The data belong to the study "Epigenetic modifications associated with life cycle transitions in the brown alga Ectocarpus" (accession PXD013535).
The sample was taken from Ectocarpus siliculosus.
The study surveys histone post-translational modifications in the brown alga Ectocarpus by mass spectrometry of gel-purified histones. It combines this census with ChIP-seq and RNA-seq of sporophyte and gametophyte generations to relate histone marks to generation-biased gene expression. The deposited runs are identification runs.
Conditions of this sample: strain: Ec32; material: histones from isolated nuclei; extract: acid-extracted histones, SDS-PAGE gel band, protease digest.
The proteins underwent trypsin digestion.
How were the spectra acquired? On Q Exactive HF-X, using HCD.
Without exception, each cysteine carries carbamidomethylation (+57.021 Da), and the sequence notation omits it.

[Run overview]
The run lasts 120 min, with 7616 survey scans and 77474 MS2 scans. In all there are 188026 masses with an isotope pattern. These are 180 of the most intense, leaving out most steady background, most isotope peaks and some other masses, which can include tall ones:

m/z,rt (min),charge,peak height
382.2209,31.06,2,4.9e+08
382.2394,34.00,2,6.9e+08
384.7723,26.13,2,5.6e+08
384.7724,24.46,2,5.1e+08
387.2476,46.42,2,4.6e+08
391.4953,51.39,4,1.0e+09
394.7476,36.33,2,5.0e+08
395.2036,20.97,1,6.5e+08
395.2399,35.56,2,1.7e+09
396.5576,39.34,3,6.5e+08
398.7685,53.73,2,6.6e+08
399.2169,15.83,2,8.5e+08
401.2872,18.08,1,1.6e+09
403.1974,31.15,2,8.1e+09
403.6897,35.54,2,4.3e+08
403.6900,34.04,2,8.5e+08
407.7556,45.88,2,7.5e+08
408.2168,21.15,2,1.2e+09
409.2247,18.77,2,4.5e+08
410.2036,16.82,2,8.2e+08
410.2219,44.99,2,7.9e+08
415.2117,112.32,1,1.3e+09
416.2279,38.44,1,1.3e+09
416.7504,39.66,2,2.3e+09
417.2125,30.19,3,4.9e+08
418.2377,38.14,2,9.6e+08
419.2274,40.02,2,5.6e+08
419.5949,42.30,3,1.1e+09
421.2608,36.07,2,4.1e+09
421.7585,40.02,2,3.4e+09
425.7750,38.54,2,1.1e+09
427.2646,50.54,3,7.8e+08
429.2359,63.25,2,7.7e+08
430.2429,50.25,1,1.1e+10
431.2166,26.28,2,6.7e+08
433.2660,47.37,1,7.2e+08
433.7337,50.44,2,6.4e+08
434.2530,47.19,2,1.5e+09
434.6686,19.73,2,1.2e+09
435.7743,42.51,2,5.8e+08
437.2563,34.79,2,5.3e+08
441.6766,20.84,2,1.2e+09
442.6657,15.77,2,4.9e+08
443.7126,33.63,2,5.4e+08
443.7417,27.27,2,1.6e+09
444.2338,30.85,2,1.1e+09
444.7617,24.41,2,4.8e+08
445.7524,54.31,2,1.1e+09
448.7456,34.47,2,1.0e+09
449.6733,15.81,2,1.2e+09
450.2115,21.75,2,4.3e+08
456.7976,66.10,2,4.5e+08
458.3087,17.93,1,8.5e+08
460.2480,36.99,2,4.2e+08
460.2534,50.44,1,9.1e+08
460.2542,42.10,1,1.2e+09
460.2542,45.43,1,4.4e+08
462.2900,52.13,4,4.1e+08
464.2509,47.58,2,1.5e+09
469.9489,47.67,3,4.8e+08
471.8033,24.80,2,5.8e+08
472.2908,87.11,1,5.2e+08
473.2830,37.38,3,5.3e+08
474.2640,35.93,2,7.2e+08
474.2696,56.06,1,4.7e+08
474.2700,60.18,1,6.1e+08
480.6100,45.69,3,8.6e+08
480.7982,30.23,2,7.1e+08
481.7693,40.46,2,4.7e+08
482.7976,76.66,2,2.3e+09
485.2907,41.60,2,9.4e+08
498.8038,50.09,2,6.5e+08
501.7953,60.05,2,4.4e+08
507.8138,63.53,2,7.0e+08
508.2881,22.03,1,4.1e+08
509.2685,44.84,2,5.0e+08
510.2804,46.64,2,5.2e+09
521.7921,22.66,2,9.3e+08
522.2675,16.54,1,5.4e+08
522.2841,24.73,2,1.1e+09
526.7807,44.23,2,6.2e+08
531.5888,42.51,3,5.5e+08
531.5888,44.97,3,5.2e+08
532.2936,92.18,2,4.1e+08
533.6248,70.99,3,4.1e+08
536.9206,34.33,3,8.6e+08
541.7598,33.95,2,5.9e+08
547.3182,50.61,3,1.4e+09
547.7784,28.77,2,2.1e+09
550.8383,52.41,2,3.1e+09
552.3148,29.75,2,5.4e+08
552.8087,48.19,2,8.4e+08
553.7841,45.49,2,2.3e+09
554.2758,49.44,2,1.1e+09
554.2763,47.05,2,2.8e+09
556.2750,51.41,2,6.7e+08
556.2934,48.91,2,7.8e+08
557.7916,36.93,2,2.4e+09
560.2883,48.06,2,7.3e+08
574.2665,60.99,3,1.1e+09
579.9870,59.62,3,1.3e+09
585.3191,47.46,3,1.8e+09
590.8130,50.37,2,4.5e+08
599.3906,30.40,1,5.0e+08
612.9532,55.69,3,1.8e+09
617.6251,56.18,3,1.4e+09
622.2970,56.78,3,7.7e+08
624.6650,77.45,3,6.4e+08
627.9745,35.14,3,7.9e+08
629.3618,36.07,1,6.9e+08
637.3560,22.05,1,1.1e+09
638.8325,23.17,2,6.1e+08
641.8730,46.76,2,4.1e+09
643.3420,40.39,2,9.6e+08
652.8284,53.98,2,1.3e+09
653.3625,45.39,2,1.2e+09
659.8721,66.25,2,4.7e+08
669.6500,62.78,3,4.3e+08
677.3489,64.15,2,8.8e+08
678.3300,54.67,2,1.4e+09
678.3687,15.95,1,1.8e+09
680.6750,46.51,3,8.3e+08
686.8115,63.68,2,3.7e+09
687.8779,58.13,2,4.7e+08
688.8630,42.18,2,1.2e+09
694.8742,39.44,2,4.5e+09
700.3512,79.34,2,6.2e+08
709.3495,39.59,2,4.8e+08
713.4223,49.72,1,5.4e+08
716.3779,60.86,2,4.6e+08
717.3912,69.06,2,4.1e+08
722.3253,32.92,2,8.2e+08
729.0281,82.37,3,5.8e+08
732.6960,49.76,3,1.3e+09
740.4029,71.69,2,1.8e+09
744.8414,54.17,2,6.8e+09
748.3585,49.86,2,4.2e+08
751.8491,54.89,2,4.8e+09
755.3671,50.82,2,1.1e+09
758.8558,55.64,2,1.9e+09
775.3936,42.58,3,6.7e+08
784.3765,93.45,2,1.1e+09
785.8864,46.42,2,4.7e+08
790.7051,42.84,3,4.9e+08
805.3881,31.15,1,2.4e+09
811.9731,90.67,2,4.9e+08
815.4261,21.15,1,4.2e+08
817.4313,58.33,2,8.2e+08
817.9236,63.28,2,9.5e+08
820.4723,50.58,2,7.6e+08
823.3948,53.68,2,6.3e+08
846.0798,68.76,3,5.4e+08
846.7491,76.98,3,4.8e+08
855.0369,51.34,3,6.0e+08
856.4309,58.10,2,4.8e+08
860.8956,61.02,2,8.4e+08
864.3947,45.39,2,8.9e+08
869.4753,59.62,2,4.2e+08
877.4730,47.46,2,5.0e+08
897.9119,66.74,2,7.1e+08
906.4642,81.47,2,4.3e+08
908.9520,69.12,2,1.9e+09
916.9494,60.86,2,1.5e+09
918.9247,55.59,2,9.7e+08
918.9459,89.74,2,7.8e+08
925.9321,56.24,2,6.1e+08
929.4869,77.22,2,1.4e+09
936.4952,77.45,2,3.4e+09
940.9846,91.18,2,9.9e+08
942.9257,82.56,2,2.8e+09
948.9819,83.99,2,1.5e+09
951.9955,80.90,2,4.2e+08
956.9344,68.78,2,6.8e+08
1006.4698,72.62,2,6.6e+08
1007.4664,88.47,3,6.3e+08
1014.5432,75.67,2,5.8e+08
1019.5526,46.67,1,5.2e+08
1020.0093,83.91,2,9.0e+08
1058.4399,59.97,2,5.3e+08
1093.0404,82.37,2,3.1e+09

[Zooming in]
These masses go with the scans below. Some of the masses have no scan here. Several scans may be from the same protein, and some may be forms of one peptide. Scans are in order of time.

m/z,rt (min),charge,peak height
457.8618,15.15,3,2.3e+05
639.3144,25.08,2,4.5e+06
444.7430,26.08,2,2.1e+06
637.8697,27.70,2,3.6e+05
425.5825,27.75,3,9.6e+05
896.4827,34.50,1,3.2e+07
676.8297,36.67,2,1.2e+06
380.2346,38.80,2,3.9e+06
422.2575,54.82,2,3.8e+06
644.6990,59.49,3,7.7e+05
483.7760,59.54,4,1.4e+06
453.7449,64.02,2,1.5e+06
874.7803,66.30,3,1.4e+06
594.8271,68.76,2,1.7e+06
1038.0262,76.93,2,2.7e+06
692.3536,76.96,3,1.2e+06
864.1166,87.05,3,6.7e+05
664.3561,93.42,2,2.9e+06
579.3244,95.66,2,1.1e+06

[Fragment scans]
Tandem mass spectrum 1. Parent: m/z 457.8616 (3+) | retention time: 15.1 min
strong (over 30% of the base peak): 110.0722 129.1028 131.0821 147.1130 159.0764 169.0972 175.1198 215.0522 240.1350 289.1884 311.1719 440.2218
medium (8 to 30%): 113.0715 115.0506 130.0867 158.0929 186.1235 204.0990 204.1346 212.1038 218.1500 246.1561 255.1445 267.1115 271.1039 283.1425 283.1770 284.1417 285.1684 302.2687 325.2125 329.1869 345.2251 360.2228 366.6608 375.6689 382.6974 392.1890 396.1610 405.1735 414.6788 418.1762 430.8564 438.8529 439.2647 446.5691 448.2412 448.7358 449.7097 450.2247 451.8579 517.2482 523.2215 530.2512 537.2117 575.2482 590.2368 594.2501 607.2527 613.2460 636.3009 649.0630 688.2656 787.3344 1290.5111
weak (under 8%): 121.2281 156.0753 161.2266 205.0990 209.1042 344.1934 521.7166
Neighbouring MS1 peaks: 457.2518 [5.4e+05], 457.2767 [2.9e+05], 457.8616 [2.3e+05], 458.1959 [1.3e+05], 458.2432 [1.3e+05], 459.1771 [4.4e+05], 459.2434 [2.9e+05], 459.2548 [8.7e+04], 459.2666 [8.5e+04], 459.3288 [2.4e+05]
Assigned peaks: 110.0722 immonium H | 129.1028 y1-H2O | 130.0867 y1-NH3 | 131.0821 a2 | 147.1130 y1 | 159.0764 b2 | 186.1235 y2-H2O | 204.1346 y2 | 344.1934 y4-CH4SO | 405.1735 y12+++ | 438.8529 y13+++ | 451.8579 precursor-H2O+++ | 521.7166 y10++ | 523.2215 y5 | 537.2117 b6-NH3 | 594.2501 y6 | 607.2527 y12++ | 613.2460 b13++
Matches: {"GTGNHSSHADGM(+15.99)GK": 0.80, "other": 0.20}
Source protein: DUSP domain-containing protein (Esi_0207_0016, D7FQQ4), if the peptide is right

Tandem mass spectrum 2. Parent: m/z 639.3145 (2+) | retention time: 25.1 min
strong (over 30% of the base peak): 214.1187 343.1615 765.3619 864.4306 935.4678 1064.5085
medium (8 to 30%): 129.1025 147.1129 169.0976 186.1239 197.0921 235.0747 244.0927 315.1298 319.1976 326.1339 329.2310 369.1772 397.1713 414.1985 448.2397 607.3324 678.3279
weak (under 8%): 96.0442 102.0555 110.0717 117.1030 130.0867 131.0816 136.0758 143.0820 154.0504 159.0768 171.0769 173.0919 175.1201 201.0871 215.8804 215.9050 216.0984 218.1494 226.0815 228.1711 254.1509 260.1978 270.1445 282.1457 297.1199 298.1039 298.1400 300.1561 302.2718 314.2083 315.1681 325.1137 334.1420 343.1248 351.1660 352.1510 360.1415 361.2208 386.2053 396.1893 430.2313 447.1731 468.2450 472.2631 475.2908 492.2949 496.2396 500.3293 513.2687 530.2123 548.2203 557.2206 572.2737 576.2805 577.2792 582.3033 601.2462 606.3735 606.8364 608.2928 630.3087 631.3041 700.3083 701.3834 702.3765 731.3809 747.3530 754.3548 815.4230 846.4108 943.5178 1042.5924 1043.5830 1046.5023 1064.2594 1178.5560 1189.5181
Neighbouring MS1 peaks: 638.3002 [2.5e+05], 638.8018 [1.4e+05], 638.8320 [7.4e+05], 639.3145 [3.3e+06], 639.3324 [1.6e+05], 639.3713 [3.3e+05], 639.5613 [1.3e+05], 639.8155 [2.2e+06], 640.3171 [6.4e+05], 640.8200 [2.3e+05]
Assigned peaks: 102.0555 immonium E | 129.1025 y1-H2O | 130.0867 y1-NH3 | 147.1129 y1 | 173.0919 internal-TA | 186.1239 a2 | 197.0921 b2-NH3 | 201.0871 internal-EA | 214.1187 b2 | 216.0984 internal-NE-CO | 218.1494 y2 | 226.0815 internal-NE-H2O | 244.0927 internal-NE | 282.1457 internal-EAV-H2O | 297.1199 internal-NEA-H2O | 300.1561 internal-EAV | 315.1298 internal-NEA | 315.1681 a3 | 319.1976 y3 | 326.1339 b3-NH3 | 343.1615 b3 | 360.1415 internal-TEE | 386.2053 a4 | 396.1893 b4-H2O | 397.1713 b4-NH3 | 414.1985 b4 | 430.2313 y4-H2O | 447.1731 internal-STEE | 448.2397 y4 | 496.2396 b5-NH3 | 513.2687 b5 | 577.2792 y5 | 630.3087 precursor-H2O++ | 678.3279 y6 | 747.3530 y7-H2O | 765.3619 y7 | 864.4306 y8 | 935.4678 y9 | 1046.5023 y10-H2O | 1064.5085 y10 | 1178.5560 y11
Matches: {"VNEAVSTEETAK": 0.99}
Source protein: Similar to chromatin modifying protein 2B (Esi_0024_0101, D8LJ70)

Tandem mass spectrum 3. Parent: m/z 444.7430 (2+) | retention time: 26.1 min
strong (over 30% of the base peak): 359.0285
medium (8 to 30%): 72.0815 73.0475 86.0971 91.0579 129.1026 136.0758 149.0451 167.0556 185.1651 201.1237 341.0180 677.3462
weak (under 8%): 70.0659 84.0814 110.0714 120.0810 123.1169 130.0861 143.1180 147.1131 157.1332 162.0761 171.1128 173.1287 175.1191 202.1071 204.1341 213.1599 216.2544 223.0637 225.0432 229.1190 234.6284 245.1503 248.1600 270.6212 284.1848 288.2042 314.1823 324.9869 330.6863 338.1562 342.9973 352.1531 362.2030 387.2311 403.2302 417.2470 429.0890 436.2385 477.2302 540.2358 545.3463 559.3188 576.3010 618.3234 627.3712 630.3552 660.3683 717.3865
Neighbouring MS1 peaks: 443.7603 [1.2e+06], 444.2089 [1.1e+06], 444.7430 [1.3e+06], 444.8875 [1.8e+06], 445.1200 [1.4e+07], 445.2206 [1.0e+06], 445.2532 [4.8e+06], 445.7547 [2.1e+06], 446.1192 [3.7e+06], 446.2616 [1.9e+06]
Assigned peaks: 84.0814 immonium K-NH3 | 86.0971 immonium L/I | 175.1191 y1 | 201.1237 a2 | 229.1190 b2 | 288.2042 y2 | 330.6863 y5++ | 387.2311 y6++ | 417.2470 y3 | 545.3463 y4 | 660.3683 y5
Matches: {"DLDKEIR": 0.85, "DIEKDIR": 0.05}
The fragments do not clearly separate these candidates.
Source protein: Similar to chromatin modifying protein 2B (Esi_0024_0101, D8LJ70)

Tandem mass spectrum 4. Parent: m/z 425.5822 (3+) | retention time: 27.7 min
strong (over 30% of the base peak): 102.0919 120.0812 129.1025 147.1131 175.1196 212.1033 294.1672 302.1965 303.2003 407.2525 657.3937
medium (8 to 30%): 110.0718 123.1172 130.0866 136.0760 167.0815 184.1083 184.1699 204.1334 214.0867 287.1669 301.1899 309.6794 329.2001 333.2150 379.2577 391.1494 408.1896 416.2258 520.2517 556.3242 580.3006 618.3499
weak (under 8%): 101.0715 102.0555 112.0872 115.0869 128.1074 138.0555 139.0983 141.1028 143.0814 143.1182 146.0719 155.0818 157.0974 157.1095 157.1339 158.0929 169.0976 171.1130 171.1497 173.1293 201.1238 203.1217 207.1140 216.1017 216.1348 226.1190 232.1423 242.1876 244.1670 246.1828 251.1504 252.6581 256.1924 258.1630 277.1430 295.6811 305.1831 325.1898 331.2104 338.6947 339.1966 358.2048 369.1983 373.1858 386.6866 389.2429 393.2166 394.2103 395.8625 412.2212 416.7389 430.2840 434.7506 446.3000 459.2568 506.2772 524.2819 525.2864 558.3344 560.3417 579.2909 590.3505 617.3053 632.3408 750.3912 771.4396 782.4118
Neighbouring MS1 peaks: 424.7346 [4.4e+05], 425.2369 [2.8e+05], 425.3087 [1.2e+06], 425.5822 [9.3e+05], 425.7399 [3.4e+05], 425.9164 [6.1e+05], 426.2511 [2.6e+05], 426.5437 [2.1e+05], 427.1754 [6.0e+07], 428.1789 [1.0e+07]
Assigned peaks: 110.0718 immonium H | 112.0872 immonium R-NH3 | 129.1025 y1-H2O | 130.0866 y1-NH3 | 147.1131 y1 | 204.1334 b3++ | 246.1828 y2 | 252.6581 b4++ | 277.1430 b2-NH3 | 294.1672 b2 | 309.6794 b5++ | 325.1898 internal-IPN | 329.2001 y6++ | 333.2150 y3 | 358.2048 b6++ | 379.2577 a3 | 389.2429 b3-H2O | 407.2525 b3 | 412.2212 internal-PNIS | 434.7506 y8++ | 446.3000 y4 | 506.2772 b9-H2O++ | 560.3417 y5 | 590.3505 a5 | 618.3499 b5 | 657.3937 y6 | 771.4396 y7
Matches: {"RHIPNPNISVK": 0.99}
Source protein: DUSP domain-containing protein (Esi_0207_0016, D7FQQ4)

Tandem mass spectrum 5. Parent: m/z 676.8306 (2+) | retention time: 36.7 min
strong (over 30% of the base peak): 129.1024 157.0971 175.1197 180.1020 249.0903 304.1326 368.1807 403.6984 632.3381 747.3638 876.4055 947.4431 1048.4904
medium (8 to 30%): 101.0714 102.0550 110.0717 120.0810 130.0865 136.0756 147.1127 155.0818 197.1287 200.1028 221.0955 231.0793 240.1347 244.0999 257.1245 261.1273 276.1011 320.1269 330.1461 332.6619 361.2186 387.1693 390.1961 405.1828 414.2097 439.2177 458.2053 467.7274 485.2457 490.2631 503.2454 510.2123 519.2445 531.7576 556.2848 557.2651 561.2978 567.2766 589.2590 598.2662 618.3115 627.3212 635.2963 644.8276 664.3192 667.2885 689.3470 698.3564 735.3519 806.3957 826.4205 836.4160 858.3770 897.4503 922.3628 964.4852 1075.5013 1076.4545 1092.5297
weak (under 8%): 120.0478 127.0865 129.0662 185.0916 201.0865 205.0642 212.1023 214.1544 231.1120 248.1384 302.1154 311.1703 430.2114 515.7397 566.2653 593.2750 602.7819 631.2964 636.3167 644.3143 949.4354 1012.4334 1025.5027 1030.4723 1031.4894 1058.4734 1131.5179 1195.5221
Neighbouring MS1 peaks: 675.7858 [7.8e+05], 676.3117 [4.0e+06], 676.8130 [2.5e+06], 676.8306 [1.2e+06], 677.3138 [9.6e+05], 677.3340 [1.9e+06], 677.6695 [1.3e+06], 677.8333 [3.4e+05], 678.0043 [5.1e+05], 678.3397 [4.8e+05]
Assigned peaks: 101.0714 immonium Q | 102.0550 immonium E | 120.0810 immonium F | 129.1024 y1-H2O | 130.0865 y1-NH3 | 147.1127 y1 | 197.1287 b2-CH4SO | 261.1273 b2 | 390.1961 y3 | 519.2445 y4 | 618.3115 y5 | 636.3167 a5 | 644.8276 precursor-CH4SO++ | 664.3192 b5 | 689.3470 y6 | 735.3519 b6 | 836.4160 y7 | 947.4431 y8-NH3 | 964.4852 y8 | 1075.5013 y9-NH3 | 1092.5297 y9
Matches: {"IM(+15.99)QQFAVENEK": 0.90}
Source protein: Similar to chromatin modifying protein 2B (Esi_0024_0101, D8LJ70)
Apparently also in the isolation window: GVM(+15.99)TAEDAAESVR, 2+, precursor 676.31. Ions: 157.0971 b2 | 175.1197 y1 | 304.1326 b3 | 361.2186 y3 | 405.1828 b4 | 490.2631 y4 | 561.2978 y5 | 632.3381 y6 | 747.3638 y7 | 876.4055 y8 | 1048.4904 y10 | 1195.5221 y11

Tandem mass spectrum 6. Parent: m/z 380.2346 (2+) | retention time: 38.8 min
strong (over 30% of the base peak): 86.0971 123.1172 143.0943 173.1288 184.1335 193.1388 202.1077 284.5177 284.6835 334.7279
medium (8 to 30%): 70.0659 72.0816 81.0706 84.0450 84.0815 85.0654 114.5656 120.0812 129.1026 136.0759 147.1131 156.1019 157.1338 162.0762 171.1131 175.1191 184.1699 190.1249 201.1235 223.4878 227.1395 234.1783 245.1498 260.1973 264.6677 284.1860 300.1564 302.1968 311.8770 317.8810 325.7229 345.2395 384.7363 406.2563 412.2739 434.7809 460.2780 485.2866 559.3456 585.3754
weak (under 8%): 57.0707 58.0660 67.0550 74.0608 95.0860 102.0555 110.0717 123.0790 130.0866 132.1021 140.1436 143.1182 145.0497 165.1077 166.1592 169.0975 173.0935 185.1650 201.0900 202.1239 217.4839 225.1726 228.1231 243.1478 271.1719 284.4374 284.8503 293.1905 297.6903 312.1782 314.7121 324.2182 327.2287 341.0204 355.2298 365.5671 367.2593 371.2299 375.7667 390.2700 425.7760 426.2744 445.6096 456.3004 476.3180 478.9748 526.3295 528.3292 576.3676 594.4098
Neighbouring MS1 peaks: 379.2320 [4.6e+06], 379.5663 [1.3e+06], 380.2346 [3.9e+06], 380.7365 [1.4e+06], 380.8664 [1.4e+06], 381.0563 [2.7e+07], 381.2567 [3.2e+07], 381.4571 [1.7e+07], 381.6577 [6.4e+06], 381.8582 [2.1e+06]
Assigned peaks: 72.0816 immonium V | 84.0450 immonium E-H2O | 84.0815 immonium K-NH3 | 86.0971 immonium L/I | 102.0555 immonium E | 129.1026 y1-H2O | 130.0866 y1-NH3 | 147.1131 y1 | 173.1288 a2 | 201.1235 b2 | 260.1973 y2 | 271.1719 y5-H2O++ | 371.2299 b4 | 460.2780 y4 | 559.3456 y5
Matches: {"SLVAEIK": 0.55, "LSVAELK": 0.05, "other": 0.40}
The fragments do not clearly separate these candidates.
Source protein: Similar to chromatin modifying protein 2B (Esi_0024_0101, D8LJ70), if the peptide is right

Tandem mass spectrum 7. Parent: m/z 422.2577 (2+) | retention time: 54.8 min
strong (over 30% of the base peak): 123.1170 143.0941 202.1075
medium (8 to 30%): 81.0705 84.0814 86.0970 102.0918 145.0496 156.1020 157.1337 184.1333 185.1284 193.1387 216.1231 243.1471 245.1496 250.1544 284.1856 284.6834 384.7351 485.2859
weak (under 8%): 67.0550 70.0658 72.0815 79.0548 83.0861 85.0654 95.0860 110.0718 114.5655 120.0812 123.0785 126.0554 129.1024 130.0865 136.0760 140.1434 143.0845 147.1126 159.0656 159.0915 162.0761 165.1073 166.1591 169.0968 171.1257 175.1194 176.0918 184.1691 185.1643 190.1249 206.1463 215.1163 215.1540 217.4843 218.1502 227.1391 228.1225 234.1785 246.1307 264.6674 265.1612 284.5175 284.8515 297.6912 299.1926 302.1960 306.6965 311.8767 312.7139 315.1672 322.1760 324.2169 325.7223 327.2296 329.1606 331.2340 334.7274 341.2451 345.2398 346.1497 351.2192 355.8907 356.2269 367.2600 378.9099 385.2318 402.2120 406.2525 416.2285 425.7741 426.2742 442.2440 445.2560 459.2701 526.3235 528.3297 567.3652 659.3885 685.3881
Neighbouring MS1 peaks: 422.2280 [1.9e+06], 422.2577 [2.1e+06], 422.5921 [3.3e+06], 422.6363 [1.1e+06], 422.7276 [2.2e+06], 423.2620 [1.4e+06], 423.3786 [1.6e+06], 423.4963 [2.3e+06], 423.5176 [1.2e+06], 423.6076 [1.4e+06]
Assigned peaks: none
Matches: unidentified

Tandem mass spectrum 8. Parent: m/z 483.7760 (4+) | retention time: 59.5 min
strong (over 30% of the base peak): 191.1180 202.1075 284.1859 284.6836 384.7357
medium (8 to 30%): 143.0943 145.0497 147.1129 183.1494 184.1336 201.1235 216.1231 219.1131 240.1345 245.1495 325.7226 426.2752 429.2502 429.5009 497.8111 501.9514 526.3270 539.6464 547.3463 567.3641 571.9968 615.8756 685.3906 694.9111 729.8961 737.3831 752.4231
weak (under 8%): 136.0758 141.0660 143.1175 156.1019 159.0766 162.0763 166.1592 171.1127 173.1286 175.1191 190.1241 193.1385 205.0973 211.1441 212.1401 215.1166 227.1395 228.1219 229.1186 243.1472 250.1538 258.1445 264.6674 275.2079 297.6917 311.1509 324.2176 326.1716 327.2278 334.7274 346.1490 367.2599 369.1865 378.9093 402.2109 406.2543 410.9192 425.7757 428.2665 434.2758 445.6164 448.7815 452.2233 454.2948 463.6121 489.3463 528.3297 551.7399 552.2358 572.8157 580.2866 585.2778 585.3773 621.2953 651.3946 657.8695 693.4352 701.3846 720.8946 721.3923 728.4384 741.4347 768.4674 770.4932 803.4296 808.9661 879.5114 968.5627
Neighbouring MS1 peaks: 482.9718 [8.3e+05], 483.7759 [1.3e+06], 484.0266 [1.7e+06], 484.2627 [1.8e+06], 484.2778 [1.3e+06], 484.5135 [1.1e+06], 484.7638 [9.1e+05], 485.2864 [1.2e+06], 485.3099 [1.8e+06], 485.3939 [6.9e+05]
Assigned peaks: 175.1191 y1 | 191.1180 a2 | 219.1131 b2 | 326.1716 internal-PLD | 410.9192 y11+++ | 428.2665 y4 | 429.2502 b4 | 454.2948 y8++ | 463.6121 y13+++ | 497.8111 y9++ | 501.9514 y14+++ | 539.6464 y15+++ | 547.3463 y10++ | 571.9968 y16+++ | 615.8756 y11++ | 621.2953 internal-PLDSAH | 651.3946 y12++ | 694.9111 y13++ | 752.4231 y14++ | 808.9661 y15++
Matches: {"AFPLDSAHVSPLIRPGVR": 0.99}
Source protein: DUSP domain-containing protein (Esi_0207_0016, D7FQQ4)

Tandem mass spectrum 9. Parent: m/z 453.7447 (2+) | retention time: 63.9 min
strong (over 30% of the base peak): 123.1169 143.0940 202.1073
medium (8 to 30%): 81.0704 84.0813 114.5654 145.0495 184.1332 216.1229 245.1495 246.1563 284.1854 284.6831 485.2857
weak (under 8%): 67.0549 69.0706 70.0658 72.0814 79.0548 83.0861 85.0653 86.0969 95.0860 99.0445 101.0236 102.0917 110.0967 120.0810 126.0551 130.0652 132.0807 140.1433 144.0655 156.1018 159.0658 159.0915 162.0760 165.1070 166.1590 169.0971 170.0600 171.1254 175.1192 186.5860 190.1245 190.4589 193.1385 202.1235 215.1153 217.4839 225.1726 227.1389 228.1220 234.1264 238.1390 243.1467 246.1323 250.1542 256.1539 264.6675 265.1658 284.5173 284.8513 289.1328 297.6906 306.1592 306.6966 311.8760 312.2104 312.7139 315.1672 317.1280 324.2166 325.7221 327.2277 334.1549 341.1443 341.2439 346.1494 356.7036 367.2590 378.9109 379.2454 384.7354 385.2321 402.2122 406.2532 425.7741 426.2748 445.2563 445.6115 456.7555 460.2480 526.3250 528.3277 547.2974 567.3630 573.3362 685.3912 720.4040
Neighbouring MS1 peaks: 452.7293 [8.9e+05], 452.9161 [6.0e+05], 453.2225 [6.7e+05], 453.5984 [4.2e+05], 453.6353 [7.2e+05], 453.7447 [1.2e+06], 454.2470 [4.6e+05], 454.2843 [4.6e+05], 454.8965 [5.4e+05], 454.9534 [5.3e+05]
Assigned peaks: 72.0814 immonium V | 86.0969 immonium L/I | 120.0810 immonium F | 159.0915 immonium W | 175.1192 y1 | 246.1563 y2 | 306.1592 a2 | 334.1549 b2 | 460.2480 y4 | 573.3362 y5 | 720.4040 y6
Matches: {"WFIVDAR": 0.90}
Source protein: DUSP domain-containing protein (Esi_0207_0016, D7FQQ4)

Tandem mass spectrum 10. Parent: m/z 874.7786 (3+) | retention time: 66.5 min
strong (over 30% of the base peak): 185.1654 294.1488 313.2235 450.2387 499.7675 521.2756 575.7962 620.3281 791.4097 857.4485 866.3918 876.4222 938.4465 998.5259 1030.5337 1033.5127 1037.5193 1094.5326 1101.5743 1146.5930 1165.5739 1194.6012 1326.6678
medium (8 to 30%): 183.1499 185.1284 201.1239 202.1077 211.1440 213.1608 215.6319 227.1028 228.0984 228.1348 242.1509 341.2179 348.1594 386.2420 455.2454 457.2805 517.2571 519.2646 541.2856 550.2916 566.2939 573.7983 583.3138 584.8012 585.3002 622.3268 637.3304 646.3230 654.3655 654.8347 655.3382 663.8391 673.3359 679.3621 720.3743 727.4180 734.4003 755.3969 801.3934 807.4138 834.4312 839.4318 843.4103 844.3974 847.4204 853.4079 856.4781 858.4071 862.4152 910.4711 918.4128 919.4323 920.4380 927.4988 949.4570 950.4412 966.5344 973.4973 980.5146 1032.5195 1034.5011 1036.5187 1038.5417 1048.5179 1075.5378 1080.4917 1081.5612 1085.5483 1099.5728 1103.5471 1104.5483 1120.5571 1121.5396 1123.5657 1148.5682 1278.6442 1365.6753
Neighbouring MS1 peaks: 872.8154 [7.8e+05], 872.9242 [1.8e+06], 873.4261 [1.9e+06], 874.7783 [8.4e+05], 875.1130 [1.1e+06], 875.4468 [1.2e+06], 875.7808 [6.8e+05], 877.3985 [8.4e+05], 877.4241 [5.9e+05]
Assigned peaks: 185.1284 b2 | 228.1348 internal-AGV | 242.1509 b3 | 294.1488 y2 | 313.2235 a4 | 341.2179 b4 | 386.2420 y4-CH4SO | 450.2387 y4 | 457.2805 y5-CH4SO | 519.2646 y10++ | 521.2756 y5 | 566.2939 b7-NH3 | 583.3138 b7 | 637.3304 b8-NH3 | 654.3655 b8 | 734.4003 y7 | 755.3969 b9 | 791.4097 y8 | 839.4318 b10-NH3 | 910.4711 b11-NH3 | 927.4988 b11 | 938.4465 y9 | 980.5146 b12-H2O | 998.5259 b12 | 1030.5337 y11-CH4SO | 1037.5193 y10 | 1081.5612 b13-H2O | 1094.5326 y11 | 1099.5728 b13 | 1101.5743 y12-CH4SO | 1104.5483 y24-NH3++ | 1165.5739 y12 | 1278.6442 y13 | 1326.6678 b16-H2O | 1365.6753 y14
Matches: {"LAGVGNAATTAATSASLAGVM(+15.99)GNVAGVM(+15.99)K": 0.99}
Source protein: Similar to chromatin modifying protein 2B (Esi_0024_0101, D8LJ70)

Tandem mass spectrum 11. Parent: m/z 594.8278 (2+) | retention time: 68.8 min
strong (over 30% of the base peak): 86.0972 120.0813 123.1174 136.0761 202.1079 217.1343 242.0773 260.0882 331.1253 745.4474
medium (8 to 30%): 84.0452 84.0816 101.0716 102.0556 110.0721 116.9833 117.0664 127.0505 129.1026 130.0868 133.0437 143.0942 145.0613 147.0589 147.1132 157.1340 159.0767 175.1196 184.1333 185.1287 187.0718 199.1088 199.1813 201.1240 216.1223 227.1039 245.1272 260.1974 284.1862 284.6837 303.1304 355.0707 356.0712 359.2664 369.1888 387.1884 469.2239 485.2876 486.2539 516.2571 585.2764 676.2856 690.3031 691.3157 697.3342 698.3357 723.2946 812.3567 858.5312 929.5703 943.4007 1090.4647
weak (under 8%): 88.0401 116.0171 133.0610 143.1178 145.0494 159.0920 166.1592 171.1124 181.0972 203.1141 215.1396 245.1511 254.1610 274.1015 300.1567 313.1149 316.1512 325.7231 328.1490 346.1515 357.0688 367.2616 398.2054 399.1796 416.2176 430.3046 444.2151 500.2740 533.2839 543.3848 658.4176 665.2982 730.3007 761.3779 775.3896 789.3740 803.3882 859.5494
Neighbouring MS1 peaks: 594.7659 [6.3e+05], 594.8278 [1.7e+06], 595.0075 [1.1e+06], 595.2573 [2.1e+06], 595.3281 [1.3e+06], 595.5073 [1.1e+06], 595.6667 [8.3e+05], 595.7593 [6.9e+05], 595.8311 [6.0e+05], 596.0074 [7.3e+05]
Assigned peaks: 84.0816 immonium K-NH3 | 86.0972 immonium L/I | 88.0401 immonium D | 117.0664 a2 | 127.0505 b2-H2O | 129.1026 y1-H2O | 130.0868 y1-NH3 | 145.0613 b2 | 147.1132 y1 | 242.0773 b3-H2O | 260.0882 b3 | 260.1974 y2 | 274.1015 internal-SDA | 300.1567 internal-DAL | 303.1304 a4 | 313.1149 b4-H2O | 316.1512 internal-LSD | 331.1253 b4 | 359.2664 y3 | 387.1884 internal-SDAL | 416.2176 a5 | 430.3046 y4 | 444.2151 b5 | 543.3848 y5 | 658.4176 y6 | 745.4474 y7 | 858.5312 y8 | 929.5703 y9
Matches: {"GSDALSDLAVLK": 0.99}
Source protein: Trypsin-like serine protease (Esi_0081_0086, D8LTB3)

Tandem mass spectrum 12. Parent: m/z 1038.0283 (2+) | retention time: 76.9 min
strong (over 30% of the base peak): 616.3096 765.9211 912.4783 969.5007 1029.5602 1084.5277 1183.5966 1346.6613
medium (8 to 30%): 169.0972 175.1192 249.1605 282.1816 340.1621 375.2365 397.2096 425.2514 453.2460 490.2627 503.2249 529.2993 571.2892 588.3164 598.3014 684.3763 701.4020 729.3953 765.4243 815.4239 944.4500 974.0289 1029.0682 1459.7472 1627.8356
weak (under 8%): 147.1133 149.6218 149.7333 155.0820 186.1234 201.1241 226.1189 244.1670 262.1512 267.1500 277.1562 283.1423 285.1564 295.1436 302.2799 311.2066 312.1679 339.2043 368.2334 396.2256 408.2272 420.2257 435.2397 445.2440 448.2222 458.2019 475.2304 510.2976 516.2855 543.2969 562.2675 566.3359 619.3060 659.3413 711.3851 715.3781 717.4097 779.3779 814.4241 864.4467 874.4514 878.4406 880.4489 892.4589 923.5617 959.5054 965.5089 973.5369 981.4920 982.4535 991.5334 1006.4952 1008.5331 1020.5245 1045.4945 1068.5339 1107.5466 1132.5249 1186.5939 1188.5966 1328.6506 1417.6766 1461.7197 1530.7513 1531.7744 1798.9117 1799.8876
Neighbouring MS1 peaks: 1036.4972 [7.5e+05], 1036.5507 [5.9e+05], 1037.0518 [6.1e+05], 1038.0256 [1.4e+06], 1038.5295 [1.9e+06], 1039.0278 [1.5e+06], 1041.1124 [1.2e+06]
Assigned peaks: 155.0820 internal-GP | 169.0972 internal-PA | 175.1192 y1 | 201.1241 internal-LS | 226.1189 internal-GPA | 249.1605 a2 | 262.1512 y2 | 277.1562 b2 | 282.1816 internal-PAI | 283.1423 internal-GGPA | 339.2043 internal-GPAI | 375.2365 y3 | 420.2257 a5 | 445.2440 internal-PAIY | 448.2222 b5 | 490.2627 y4 | 588.3164 a7 | 598.3014 b7-H2O | 616.3096 b7 | 619.3060 y5 | 659.3413 internal-PAIYVD | 701.4020 a8 | 711.3851 b8-H2O | 729.3953 b8 | 814.4241 y15++ | 815.4239 y7 | 874.4514 b9-H2O | 892.4589 b9 | 912.4783 y8 | 969.5007 y9 | 981.4920 y19++ | 991.5334 b10 | 1084.5277 y10 | 1183.5966 y11 | 1328.6506 y12-H2O | 1346.6613 y12 | 1459.7472 y13 | 1627.8356 y15 | 1798.9117 y18
Matches: {"LYGGGPAIYVDGPPVEDLSR": 0.99}
Source protein: DUSP domain-containing protein (Esi_0207_0016, D7FQQ4)

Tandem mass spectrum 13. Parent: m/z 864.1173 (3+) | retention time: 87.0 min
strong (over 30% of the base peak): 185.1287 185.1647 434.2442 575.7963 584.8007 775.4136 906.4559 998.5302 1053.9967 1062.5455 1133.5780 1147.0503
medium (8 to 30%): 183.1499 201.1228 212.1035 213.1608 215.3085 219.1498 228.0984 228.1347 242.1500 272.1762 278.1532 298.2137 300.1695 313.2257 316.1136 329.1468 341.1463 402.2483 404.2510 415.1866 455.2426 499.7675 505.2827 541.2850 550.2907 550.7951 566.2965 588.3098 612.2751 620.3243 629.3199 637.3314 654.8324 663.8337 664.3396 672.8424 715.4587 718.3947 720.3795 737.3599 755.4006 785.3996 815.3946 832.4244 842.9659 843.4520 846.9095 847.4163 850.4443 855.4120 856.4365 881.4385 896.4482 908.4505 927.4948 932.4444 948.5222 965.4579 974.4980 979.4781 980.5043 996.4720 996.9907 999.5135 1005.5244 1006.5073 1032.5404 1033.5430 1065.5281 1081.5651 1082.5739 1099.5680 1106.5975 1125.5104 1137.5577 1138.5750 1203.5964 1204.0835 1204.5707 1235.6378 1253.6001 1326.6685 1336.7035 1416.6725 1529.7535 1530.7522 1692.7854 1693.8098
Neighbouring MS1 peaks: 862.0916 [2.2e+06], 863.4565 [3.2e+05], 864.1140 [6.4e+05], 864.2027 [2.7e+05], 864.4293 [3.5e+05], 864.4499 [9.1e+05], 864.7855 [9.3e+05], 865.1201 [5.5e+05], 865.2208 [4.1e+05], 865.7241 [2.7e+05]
Relative to scan 10, the neutral mass is about 31.98 Da lighter. Recurring here: that scan's b2, b3, b9, b11, b12 and b13. Shifted by that mass: that scan's y9 to 906.4559, y10 to 1005.5244, y11 to 1062.5455, y12 to 1133.5780.
Assigned peaks: 185.1287 b2 | 228.1347 internal-AGV | 242.1500 b3 | 278.1532 y2 | 434.2442 y4 | 505.2827 y5 | 566.2965 b7-NH3 | 637.3314 b8-NH3 | 718.3947 y7 | 755.4006 b9 | 775.4136 y8 | 832.4244 y18++ | 906.4559 y9 | 927.4948 b11 | 980.5043 b12-H2O | 998.5302 b12 | 1005.5244 y10 | 1062.5455 y11 | 1081.5651 b13-H2O | 1099.5680 b13 | 1133.5780 y12 | 1203.5964 y27++ | 1326.6685 b16-H2O
Matches: {"LAGVGNAATTAATSASLAGVMGNVAGVMK": 0.99}
Source protein: Similar to chromatin modifying protein 2B (Esi_0024_0101, D8LJ70)
Apparently also in the isolation window: ALLWDEAVYLYKEDAQYDSAVK, 3+, precursor 864.10. Ions: 298.2137 b3 | 404.2510 y4 | 881.4385 y8 | 1125.5104 y10 | 1253.6001 y11 | 1416.6725 y12 | 1529.7535 y13

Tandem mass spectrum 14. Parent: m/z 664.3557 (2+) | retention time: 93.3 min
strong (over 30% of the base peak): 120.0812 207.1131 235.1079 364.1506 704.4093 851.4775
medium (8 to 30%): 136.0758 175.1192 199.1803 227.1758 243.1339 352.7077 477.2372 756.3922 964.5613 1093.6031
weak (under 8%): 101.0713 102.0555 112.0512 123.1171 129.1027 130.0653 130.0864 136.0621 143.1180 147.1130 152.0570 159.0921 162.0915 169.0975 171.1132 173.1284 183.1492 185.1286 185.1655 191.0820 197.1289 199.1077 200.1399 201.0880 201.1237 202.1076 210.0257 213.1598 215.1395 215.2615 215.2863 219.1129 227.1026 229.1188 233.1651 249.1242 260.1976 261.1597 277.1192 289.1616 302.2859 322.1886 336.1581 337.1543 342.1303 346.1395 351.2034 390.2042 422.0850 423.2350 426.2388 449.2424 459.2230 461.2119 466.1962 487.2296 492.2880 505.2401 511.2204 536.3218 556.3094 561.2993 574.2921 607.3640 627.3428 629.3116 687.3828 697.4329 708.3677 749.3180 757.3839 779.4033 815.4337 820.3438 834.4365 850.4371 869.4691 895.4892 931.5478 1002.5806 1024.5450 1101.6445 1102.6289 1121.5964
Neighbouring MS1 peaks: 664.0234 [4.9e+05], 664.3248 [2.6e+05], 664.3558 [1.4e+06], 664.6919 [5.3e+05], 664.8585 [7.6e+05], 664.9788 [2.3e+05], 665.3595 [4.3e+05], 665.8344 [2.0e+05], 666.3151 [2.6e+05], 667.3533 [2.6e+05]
Assigned peaks: 102.0555 immonium E | 120.0812 immonium F | 169.0975 internal-PA | 175.1192 y1 | 185.1286 internal-AL | 197.1289 internal-LT-H2O | 207.1131 a2 | 215.1395 internal-LT | 233.1651 internal-LF-CO | 235.1079 b2 | 243.1339 internal-EL | 249.1242 internal-TF | 261.1597 internal-LF | 277.1192 internal-FE | 322.1886 y2 | 336.1581 a3 | 346.1395 b3-H2O | 352.7077 y6++ | 364.1506 b3 | 390.2042 internal-FEL | 423.2350 y3 | 426.2388 y7++ | 449.2424 a4 | 459.2230 b4-H2O | 477.2372 b4 | 536.3218 y4 | 687.3828 y6-NH3 | 704.4093 y6 | 851.4775 y7 | 964.5613 y8 | 1093.6031 y9
Matches: {"SFELFPALTFR": 0.99}
Source protein: Uncharacterized protein (Esi_0453_0016, D7G1N2)

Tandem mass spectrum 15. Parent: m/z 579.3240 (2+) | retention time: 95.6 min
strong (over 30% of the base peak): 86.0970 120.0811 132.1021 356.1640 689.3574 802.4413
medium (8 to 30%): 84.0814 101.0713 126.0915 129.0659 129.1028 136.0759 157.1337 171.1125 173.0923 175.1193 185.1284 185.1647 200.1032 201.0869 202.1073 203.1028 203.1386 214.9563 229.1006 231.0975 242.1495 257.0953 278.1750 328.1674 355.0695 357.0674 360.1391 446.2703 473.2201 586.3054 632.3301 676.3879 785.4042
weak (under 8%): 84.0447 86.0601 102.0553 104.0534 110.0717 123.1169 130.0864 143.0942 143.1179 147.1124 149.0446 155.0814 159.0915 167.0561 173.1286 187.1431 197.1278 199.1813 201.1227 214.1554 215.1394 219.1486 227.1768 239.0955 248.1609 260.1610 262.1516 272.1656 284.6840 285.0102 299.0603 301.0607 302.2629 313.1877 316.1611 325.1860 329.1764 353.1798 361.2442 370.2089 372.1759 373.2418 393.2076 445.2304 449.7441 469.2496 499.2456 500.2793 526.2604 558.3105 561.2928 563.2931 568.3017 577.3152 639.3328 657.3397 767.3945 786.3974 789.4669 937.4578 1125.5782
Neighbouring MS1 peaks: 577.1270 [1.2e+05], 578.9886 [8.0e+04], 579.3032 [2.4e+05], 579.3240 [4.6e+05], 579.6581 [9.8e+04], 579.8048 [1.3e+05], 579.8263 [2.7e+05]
Assigned peaks: 84.0447 immonium E-H2O | 86.0970 immonium L/I | 101.0713 immonium Q | 102.0553 immonium E | 132.1021 y1 | 185.1284 y2-H2O | 203.1028 a2 | 203.1386 y2 | 231.0975 b2 | 242.1495 y3-H2O | 260.1610 y3 | 313.1877 internal-LAQ | 360.1391 b3 | 370.2089 internal-AQLG | 372.1759 internal-EEL | 373.2418 y4 | 445.2304 a4 | 473.2201 b4 | 558.3105 a5 | 568.3017 b5-H2O | 586.3054 b5 | 639.3328 b6-H2O | 657.3397 b6 | 767.3945 b7-H2O | 785.4042 b7
Matches: {"TEELLAQLGAL": 0.99}
Source protein: Similar to chromatin modifying protein 2B (Esi_0024_0101, D8LJ70)

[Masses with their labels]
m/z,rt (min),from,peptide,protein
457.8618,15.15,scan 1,GTGNHSSHADGM(+15.99)GK (uncertain),"DUSP domain-containing protein (D7FQQ4), if the peptide is right"
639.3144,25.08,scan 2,VNEAVSTEETAK,Similar to chromatin modifying protein 2B (D8LJ70)
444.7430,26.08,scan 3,DLDKEIR,Similar to chromatin modifying protein 2B (D8LJ70)
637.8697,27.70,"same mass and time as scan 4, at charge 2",RHIPNPNISVK,DUSP domain-containing protein (D7FQQ4)
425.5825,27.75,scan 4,RHIPNPNISVK,DUSP domain-containing protein (D7FQQ4)
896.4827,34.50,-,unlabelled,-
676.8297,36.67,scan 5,IM(+15.99)QQFAVENEK,Similar to chromatin modifying protein 2B (D8LJ70)
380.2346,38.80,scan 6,SLVAEIK (uncertain),"Similar to chromatin modifying protein 2B (D8LJ70), if the peptide is right"
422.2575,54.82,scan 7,unlabelled,-
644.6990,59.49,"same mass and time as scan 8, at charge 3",AFPLDSAHVSPLIRPGVR,DUSP domain-containing protein (D7FQQ4)
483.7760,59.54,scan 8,AFPLDSAHVSPLIRPGVR,DUSP domain-containing protein (D7FQQ4)
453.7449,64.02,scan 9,WFIVDAR,DUSP domain-containing protein (D7FQQ4)
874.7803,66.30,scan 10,LAGVGNAATTAATSASLAGVM(+15.99)GNVAGVM(+15.99)K,Similar to chromatin modifying protein 2B (D8LJ70)
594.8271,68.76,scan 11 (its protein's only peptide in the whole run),GSDALSDLAVLK,Trypsin-like serine protease (D8LTB3) (rests on one peptide)
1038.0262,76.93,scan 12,LYGGGPAIYVDGPPVEDLSR,DUSP domain-containing protein (D7FQQ4)
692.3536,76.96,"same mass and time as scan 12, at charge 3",LYGGGPAIYVDGPPVEDLSR,DUSP domain-containing protein (D7FQQ4)
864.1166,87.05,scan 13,LAGVGNAATTAATSASLAGVMGNVAGVMK,Similar to chromatin modifying protein 2B (D8LJ70)
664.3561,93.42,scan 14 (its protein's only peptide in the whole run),SFELFPALTFR,Uncharacterized protein (D7G1N2) (rests on one peptide)
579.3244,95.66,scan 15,TEELLAQLGAL,Similar to chromatin modifying protein 2B (D8LJ70)

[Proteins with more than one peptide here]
- Scans 2, 3, 5, 10, 13 and 15: 5 peptides of Similar to chromatin modifying protein 2B (Esi_0024_0101, D8LJ70). These scans cover residues 26-32, 81-109, 111-133 and 203-213 of its 213 residues. Scan 6 may belong here too.
- Scans 4, 8, 9 and 12: 4 peptides of DUSP domain-containing protein (Esi_0207_0016, D7FQQ4). These scans cover residues 228-245, 434-440, 504-523 and 542-552 of its 639 residues. Scan 1 may belong here too.